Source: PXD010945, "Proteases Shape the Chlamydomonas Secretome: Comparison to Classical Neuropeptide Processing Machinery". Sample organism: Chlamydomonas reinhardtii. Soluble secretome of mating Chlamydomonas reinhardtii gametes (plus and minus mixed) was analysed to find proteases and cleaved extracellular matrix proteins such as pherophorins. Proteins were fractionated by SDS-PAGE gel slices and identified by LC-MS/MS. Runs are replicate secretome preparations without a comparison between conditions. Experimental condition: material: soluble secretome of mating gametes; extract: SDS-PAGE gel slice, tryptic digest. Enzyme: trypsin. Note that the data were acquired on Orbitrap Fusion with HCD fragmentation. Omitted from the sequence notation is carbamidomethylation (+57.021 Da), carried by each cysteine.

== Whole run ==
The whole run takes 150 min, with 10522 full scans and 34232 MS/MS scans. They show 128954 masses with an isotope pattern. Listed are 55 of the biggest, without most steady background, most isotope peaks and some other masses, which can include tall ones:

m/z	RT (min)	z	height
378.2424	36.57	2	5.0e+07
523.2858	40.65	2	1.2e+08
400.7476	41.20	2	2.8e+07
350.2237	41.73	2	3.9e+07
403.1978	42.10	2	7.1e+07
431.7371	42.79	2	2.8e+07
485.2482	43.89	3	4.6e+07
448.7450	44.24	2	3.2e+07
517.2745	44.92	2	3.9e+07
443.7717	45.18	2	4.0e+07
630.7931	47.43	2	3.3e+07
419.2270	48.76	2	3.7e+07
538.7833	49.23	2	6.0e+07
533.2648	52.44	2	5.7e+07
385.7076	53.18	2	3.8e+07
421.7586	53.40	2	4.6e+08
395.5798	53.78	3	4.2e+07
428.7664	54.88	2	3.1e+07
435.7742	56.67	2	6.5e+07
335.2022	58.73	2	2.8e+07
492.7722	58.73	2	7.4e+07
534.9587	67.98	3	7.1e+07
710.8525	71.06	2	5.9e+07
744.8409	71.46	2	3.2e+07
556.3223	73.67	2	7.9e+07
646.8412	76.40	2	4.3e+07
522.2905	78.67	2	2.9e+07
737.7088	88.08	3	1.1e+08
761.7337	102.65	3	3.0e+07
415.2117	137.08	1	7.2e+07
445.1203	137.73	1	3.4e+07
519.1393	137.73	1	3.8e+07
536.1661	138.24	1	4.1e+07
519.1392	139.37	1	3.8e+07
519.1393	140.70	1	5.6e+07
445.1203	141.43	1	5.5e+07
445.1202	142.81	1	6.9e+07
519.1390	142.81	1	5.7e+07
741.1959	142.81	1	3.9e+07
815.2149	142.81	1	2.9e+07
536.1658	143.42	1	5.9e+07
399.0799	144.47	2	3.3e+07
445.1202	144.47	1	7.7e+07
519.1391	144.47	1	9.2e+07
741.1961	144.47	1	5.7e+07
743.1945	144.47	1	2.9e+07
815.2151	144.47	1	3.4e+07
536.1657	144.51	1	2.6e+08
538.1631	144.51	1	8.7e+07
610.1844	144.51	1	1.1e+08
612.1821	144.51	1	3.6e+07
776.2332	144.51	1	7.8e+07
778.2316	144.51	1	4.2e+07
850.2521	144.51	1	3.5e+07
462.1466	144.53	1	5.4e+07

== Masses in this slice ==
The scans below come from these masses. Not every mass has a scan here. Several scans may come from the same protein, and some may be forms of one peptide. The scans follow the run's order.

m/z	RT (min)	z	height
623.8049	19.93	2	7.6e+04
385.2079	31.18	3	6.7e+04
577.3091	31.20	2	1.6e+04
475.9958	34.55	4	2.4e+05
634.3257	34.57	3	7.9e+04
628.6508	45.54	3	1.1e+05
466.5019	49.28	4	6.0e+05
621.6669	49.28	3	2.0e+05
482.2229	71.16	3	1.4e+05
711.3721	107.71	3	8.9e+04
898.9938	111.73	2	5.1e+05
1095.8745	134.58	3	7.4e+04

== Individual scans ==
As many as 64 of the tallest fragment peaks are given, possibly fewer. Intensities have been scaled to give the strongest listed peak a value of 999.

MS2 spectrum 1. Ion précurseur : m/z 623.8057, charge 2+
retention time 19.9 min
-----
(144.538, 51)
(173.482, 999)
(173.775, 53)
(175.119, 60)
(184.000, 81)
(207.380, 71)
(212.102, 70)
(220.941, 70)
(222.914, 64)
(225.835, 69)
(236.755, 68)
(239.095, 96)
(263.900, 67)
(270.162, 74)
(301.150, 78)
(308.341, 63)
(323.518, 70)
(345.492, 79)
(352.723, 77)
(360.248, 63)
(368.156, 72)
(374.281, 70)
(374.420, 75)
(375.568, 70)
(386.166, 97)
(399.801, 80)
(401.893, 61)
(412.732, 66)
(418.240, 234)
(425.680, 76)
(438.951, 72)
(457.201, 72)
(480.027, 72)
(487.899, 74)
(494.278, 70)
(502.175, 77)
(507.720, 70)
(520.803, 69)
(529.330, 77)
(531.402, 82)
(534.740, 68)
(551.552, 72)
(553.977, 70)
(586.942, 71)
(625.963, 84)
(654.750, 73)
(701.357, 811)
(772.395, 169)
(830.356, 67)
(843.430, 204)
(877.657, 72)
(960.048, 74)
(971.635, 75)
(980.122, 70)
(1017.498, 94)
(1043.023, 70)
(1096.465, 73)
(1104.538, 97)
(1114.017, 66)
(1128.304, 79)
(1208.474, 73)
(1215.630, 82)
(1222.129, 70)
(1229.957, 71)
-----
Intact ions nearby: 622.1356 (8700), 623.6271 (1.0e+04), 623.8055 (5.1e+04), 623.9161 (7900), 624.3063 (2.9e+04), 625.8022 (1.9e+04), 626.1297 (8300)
Top candidate: AASSSAAPADSGVR [secure]
Protein: Protein kinase domain-containing protein (CHLRE_12g538300v5, A0A2K3D5B0)
Explained peaks:
y7: 701.36
y4: 418.24
y9: 843.43
y8: 772.40
b5-H2O: 386.17
y12: 1104.54
y11: 1017.50
b6-H2O: 457.20
b3-H2O: 212.10
y1: 175.12

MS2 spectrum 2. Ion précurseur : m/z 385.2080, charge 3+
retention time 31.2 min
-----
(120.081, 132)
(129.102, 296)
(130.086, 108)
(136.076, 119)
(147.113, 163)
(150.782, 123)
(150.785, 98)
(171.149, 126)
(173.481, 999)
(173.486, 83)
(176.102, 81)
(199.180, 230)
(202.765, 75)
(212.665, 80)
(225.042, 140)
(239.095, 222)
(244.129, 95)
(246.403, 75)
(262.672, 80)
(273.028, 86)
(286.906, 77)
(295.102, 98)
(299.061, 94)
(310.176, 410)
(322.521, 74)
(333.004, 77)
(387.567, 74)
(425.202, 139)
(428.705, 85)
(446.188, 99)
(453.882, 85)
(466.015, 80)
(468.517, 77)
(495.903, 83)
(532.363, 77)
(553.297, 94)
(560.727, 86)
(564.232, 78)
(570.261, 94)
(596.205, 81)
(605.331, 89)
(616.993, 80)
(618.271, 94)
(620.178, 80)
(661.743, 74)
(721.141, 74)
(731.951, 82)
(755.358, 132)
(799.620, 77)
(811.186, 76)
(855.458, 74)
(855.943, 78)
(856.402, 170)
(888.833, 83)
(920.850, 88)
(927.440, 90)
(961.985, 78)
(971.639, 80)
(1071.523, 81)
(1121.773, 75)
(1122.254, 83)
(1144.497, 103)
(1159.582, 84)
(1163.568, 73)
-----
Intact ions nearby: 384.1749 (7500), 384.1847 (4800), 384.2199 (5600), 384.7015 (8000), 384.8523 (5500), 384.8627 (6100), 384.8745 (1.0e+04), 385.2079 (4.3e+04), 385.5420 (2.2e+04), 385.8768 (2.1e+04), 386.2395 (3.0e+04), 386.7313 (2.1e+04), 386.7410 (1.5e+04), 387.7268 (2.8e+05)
Top candidate: LLATSDKDYK [secure]
Protein: tRNA (guanine-N(7)-)-methyltransferase non-catalytic subunit (CHLRE_08g374800v5, A0A2K3DHL4)
Explained peaks:
y2: 310.18
y1-H2O: 129.10
a2: 199.18
y7: 856.40
y1: 147.11
y3: 425.20
y6: 755.36
Y immonium: 136.08
y1-NH3: 130.09
internal-SDKD: 446.19
y4: 553.30
y8: 927.44
y7++: 428.71

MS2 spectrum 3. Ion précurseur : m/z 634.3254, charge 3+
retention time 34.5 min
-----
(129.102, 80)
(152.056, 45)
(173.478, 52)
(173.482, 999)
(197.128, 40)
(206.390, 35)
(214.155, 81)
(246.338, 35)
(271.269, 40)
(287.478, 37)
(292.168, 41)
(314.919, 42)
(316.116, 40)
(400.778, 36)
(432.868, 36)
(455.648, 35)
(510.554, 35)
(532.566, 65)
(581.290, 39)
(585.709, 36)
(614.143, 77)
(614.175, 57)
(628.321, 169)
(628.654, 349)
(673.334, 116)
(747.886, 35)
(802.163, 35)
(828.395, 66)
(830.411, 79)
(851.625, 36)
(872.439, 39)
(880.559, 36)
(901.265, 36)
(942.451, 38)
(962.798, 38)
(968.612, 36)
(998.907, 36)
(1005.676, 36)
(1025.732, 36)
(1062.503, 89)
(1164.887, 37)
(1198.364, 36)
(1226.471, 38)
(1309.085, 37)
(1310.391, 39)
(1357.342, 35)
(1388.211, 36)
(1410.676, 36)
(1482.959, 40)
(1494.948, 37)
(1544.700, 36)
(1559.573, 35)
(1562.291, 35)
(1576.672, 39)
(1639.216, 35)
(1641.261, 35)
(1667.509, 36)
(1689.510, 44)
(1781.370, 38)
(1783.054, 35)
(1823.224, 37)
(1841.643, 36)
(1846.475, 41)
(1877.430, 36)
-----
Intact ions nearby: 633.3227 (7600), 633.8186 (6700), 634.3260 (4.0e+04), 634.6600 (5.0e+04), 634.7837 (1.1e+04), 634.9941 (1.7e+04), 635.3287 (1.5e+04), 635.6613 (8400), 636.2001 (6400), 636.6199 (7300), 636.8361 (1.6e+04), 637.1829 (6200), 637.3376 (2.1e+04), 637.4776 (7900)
Top candidate: QIDAKPSVPHGEGGQQPR [probable]
Protein: RRM domain-containing protein (CHLRE_12g560300v5, A0A2K3D5I3)
Explained peaks:
precursor-NH3+++: 628.65
precursor-H2O+++: 628.32
y13++: 673.33
y10: 1062.50
a2: 214.16
y16++: 830.41
y8: 828.40
y11++: 581.29

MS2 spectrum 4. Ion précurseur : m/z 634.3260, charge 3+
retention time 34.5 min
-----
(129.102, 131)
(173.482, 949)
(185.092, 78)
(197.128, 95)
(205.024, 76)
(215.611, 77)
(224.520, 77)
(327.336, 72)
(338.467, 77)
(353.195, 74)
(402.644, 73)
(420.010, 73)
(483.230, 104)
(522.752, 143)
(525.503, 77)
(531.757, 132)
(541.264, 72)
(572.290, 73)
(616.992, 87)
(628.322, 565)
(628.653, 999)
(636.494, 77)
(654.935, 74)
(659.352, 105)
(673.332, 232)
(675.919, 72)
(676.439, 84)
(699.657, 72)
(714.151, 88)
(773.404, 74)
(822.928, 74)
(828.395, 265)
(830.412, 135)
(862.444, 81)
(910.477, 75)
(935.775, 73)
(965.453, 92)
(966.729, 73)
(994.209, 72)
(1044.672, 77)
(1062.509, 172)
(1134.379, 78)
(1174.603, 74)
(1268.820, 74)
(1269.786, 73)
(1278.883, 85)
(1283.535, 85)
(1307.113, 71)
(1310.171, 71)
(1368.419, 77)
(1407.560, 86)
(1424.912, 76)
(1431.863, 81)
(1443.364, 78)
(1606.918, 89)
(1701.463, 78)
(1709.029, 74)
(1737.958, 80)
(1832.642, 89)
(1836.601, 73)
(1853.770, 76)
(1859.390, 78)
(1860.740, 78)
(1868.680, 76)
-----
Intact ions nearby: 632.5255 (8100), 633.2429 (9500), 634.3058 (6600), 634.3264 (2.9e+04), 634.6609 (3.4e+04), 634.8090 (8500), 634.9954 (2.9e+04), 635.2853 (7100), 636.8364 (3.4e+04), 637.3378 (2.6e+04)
The same precursor as scan 3 and at about the same time. Recurring here: scan 3's y8, y10, y13++ and y16++.
Top candidate: QIDAKPSVPHGEGGQQPR [probable]
Protein: RRM domain-containing protein (CHLRE_12g560300v5, A0A2K3D5I3)
Explained peaks:
precursor-NH3+++: 628.65
precursor-H2O+++: 628.32
y8: 828.40
y13++: 673.33
y10: 1062.51
y10-H2O++: 522.75
y16++: 830.41
y10++: 531.76
y9++: 483.23
y9: 965.45
y11-H2O++: 572.29

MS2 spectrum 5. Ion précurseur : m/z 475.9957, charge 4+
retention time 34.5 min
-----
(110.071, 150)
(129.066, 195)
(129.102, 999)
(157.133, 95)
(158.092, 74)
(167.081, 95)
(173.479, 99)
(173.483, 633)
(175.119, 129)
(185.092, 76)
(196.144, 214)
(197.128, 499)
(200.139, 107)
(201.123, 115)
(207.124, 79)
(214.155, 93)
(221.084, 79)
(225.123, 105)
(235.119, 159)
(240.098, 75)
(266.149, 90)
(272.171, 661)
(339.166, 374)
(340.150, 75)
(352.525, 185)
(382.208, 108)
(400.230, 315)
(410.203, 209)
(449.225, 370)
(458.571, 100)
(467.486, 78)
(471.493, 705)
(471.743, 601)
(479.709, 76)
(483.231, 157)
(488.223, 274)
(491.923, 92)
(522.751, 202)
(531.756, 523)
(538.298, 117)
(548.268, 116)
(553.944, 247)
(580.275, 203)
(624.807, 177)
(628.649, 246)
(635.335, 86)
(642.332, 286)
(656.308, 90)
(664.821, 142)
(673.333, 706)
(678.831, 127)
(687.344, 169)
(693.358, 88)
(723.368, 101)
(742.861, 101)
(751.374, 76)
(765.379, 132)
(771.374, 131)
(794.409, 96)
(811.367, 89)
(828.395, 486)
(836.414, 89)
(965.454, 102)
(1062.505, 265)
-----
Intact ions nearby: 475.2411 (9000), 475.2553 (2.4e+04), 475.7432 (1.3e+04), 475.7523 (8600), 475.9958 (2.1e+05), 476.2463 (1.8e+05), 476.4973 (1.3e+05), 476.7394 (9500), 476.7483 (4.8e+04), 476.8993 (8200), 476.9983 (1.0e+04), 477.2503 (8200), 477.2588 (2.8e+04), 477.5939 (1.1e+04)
The same neutral mass as scan 3, in a different charge state and at about the same time. The peaks in common include scan 3's y8, y10 and y13++.
Top candidate: QIDAKPSVPHGEGGQQPR [secure]
Protein: RRM domain-containing protein (CHLRE_12g560300v5, A0A2K3D5I3)
Explained peaks:
y13++: 673.33
precursor-H2O++++: 471.49
y2: 272.17
precursor-NH3++++: 471.74
y10++: 531.76
internal-VP: 197.13
y8: 828.40
b3-H2O: 339.17
y13+++: 449.23
y3: 400.23
y6: 642.33
y10: 1062.51
y16+++: 553.94
b4-H2O: 410.20
y10-H2O++: 522.75
y12++: 624.81
b14++: 687.34
internal-PH: 235.12
y9++: 483.23
H immonium: 110.07
y13-NH3++: 664.82
y7: 771.37
y1: 175.12
b14-NH3++: 678.83
b5-H2O: 538.30
internal-AK: 200.14
b2-NH3: 225.12
y9: 965.45
b15-NH3++: 742.86
b7-NH3: 723.37
internal-PS-H2O: 167.08
a2: 214.16
y14+++: 491.92
y8-NH3: 811.37
internal-PH-CO: 207.12
b15++: 751.37
internal-PS: 185.09
b3-NH3: 340.15
y1-NH3: 158.09

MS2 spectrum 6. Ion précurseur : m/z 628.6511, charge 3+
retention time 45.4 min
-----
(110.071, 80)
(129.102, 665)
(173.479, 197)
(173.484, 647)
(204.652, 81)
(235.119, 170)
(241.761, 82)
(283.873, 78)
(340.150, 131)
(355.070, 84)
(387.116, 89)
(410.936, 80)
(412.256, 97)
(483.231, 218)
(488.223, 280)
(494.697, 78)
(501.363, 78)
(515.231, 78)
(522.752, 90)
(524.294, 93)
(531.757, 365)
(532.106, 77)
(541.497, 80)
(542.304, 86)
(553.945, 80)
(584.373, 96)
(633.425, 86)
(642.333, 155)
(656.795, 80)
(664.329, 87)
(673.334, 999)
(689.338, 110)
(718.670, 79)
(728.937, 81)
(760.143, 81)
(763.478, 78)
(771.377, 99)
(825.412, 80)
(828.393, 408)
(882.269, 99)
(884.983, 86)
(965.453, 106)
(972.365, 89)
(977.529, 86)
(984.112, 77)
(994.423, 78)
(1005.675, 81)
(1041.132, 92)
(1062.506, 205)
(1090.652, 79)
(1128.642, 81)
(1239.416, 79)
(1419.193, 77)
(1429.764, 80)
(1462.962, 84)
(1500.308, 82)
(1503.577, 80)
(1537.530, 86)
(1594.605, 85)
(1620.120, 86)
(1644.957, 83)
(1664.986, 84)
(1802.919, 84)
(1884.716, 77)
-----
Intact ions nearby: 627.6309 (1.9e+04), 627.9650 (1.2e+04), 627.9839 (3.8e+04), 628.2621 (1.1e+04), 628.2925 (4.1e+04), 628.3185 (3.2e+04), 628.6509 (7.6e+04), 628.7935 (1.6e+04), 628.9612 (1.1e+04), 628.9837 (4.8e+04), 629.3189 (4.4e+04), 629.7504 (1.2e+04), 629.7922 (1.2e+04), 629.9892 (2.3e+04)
Relative to scan 5, the neutral mass is about 17.02 Da lighter. Shared peaks include that scan's y7, y8, y9, y9++, y10, y10++, y13++ and y16+++.
Top candidate: (pyro)-QIDAKPSVPHGEGGQQPR [probable]
Protein: RRM domain-containing protein (CHLRE_12g560300v5, A0A2K3D5I3)
Explained peaks:
y13++: 673.33
y8: 828.39
y10++: 531.76
y9++: 483.23
y10: 1062.51
y6: 642.33
b3: 340.15
y9: 965.45
y7: 771.38
internal-KPSV: 412.26
y10-H2O++: 522.75
y13-H2O++: 664.33
H immonium: 110.07
y16+++: 553.95

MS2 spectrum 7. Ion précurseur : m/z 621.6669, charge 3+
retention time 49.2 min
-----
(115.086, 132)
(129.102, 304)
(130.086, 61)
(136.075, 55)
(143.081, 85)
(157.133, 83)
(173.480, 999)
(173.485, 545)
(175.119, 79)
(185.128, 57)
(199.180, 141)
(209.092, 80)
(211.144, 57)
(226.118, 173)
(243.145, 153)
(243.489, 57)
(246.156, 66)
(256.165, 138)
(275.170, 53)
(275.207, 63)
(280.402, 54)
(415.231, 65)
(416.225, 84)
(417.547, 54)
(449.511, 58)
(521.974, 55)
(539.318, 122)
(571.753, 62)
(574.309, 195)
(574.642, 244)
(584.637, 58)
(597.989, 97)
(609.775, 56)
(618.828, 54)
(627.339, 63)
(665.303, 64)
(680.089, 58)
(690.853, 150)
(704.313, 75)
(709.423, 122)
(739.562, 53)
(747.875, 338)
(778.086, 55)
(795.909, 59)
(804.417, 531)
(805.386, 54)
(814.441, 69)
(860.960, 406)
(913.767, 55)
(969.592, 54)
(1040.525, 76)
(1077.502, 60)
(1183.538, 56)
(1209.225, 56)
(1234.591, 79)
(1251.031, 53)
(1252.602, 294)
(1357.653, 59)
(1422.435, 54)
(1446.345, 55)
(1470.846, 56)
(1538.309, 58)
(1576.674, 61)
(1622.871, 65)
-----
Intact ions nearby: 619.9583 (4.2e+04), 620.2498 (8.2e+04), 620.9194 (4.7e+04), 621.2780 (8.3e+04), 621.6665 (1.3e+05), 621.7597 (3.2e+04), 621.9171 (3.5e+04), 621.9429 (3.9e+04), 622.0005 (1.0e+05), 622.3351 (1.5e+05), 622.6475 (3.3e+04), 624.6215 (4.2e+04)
Top candidate: AAILNKPDSDEGLTYKK [secure]
Protein: Phosphoribosylformylglycinamidine cyclo-ligase (CHLRE_07g318750v5, A8I6R4)
Explained peaks:
y14++: 804.42
y15++: 860.96
y13++: 747.88
y1-H2O: 129.10
y11: 1252.60
y15+++ 13C: 574.64
y15+++: 574.31
y12++: 690.85
b3: 256.17
a2: 115.09
y6: 709.42
y4: 539.32
y16+++: 597.99
b2: 143.08
y11-H2O: 1234.59
y9: 1040.53
y2: 275.21
y1-NH3: 130.09
y14-NH3++: 795.91
Y immonium: 136.08

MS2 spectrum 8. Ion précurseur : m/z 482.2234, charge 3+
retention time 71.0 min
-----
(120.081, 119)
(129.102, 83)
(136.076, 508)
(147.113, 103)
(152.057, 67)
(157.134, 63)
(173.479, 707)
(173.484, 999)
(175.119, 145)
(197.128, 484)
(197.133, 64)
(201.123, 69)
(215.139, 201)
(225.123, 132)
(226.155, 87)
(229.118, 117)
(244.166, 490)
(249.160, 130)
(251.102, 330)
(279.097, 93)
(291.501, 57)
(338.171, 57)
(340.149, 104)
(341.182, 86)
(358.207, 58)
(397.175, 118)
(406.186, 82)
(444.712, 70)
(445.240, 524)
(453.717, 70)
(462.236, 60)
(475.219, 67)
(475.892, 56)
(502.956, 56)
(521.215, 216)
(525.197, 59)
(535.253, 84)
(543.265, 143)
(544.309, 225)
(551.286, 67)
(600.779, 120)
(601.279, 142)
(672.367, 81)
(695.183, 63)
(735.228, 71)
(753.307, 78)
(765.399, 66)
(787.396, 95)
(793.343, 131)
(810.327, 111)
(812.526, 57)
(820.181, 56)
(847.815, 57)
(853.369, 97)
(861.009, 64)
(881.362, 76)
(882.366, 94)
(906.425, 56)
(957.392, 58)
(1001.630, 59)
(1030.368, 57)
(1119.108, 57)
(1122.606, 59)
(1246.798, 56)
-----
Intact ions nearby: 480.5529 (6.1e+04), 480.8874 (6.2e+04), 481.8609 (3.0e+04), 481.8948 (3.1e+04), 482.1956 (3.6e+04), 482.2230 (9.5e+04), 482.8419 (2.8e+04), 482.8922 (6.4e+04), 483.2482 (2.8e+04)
Top candidate: (ac)-ASEEQAPSSGTPGGK [uncertain]
Protein: RRM domain-containing protein (CHLRE_12g560300v5, A0A2K3D5I3), if the peptide is right
Explained peaks:
y1: 147.11
y9: 787.40
y4-NH3: 341.18
y1-H2O: 129.10
y4: 358.21

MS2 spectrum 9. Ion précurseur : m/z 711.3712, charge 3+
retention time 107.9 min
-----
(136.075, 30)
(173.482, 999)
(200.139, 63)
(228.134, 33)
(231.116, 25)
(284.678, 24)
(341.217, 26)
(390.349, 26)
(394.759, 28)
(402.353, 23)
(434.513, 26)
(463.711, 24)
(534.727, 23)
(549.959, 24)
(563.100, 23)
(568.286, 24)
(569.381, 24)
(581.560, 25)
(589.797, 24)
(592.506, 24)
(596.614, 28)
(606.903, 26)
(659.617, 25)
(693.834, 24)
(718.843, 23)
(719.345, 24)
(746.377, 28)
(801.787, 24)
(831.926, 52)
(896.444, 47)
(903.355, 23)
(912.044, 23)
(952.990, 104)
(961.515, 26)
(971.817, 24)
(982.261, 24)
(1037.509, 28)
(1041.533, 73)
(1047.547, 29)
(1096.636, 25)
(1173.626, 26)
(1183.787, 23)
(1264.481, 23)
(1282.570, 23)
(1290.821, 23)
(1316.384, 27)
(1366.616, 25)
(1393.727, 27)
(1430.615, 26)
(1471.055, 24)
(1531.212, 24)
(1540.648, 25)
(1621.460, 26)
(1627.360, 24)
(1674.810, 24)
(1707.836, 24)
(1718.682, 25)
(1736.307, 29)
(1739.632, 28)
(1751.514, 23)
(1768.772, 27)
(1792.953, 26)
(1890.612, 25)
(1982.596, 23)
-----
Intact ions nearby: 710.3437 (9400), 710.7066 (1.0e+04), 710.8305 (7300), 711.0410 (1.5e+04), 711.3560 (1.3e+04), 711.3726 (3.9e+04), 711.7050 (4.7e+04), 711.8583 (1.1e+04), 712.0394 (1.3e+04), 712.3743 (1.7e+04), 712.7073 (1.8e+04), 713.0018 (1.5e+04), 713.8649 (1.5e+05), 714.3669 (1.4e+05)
Top candidate: NLLEILEEHPGGLEGEQVR [probable]
Protein: Protein kinase domain-containing protein (CHLRE_12g538300v5, A0A2K3D5B0)
Explained peaks:
y17++: 952.99
y10: 1041.53
a2: 200.14
y15++: 831.93
y16++: 896.44
b2: 228.13
b3: 341.22
y11++: 589.80
y13++ 13C: 719.35
y13++: 718.84

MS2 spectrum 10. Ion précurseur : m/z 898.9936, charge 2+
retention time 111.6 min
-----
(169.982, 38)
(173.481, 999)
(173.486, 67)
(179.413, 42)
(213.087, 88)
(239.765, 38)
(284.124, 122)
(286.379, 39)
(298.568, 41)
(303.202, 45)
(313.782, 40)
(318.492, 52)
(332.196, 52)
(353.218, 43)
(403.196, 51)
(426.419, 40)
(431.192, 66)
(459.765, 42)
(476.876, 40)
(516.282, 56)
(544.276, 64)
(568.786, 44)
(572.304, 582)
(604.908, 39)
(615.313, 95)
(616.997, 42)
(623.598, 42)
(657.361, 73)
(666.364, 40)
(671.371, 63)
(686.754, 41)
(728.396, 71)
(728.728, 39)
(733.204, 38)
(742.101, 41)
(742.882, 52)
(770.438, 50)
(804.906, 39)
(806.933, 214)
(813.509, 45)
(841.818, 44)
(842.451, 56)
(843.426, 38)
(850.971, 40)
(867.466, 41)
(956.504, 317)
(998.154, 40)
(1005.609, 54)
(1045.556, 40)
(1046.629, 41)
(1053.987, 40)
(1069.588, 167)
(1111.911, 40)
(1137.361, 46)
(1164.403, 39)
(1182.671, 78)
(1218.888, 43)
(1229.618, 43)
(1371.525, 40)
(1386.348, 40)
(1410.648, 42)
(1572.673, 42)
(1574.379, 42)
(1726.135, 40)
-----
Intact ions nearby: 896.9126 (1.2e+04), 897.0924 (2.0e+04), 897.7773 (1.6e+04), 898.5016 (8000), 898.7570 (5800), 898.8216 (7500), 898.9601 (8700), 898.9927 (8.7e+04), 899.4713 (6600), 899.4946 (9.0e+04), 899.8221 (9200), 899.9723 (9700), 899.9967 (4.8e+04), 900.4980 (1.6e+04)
Top candidate: not identified

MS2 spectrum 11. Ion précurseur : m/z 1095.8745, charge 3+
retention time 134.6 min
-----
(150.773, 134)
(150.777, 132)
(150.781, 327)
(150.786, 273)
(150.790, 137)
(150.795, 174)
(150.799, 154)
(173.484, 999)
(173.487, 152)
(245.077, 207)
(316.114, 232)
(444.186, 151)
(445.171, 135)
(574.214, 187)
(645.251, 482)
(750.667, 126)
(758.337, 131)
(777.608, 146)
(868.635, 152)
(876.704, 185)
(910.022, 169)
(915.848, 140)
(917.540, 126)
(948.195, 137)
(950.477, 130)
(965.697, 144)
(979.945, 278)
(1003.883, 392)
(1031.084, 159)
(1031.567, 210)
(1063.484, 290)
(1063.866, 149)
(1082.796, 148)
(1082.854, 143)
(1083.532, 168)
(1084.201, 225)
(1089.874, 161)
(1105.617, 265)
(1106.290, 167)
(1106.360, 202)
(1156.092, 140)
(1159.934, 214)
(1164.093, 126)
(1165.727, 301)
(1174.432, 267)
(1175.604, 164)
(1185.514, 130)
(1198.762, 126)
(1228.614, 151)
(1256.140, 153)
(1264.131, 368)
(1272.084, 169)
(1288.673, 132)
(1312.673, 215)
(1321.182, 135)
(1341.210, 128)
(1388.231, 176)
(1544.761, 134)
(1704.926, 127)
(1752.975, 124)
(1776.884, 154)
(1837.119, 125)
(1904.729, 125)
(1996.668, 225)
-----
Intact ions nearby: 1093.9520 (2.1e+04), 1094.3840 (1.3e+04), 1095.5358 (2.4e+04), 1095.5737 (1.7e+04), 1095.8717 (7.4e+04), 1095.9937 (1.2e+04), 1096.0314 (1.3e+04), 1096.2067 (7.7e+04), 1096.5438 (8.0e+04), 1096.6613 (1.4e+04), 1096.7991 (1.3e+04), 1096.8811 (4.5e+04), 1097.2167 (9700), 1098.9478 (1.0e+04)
Top candidate: unidentified

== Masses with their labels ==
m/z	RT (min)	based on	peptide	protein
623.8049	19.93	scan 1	AASSSAAPADSGVR	Protein kinase domain-containing protein (A0A2K3D5B0)
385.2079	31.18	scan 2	LLATSDKDYK	tRNA (guanine-N(7)-)-methyltransferase non-catalytic subunit (A0A2K3DHL4)
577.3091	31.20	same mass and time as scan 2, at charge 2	LLATSDKDYK	tRNA (guanine-N(7)-)-methyltransferase non-catalytic subunit (A0A2K3DHL4)
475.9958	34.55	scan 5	QIDAKPSVPHGEGGQQPR	RRM domain-containing protein (A0A2K3D5I3)
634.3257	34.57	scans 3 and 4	QIDAKPSVPHGEGGQQPR	RRM domain-containing protein (A0A2K3D5I3)
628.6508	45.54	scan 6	(pyro)-QIDAKPSVPHGEGGQQPR	RRM domain-containing protein (A0A2K3D5I3)
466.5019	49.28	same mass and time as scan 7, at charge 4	AAILNKPDSDEGLTYKK	Phosphoribosylformylglycinamidine cyclo-ligase (A8I6R4)
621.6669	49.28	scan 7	AAILNKPDSDEGLTYKK	Phosphoribosylformylglycinamidine cyclo-ligase (A8I6R4)
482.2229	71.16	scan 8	(ac)-ASEEQAPSSGTPGGK (uncertain)	RRM domain-containing protein (A0A2K3D5I3), if the peptide is right
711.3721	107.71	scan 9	NLLEILEEHPGGLEGEQVR	Protein kinase domain-containing protein (A0A2K3D5B0)
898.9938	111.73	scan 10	no label	-
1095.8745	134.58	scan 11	no label	-

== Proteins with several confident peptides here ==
- Scans 1 and 9: 2 peptides of Protein kinase domain-containing protein (CHLRE_12g538300v5, A0A2K3D5B0). These scans cover residues 104-122 and 325-338 of its 640 residues.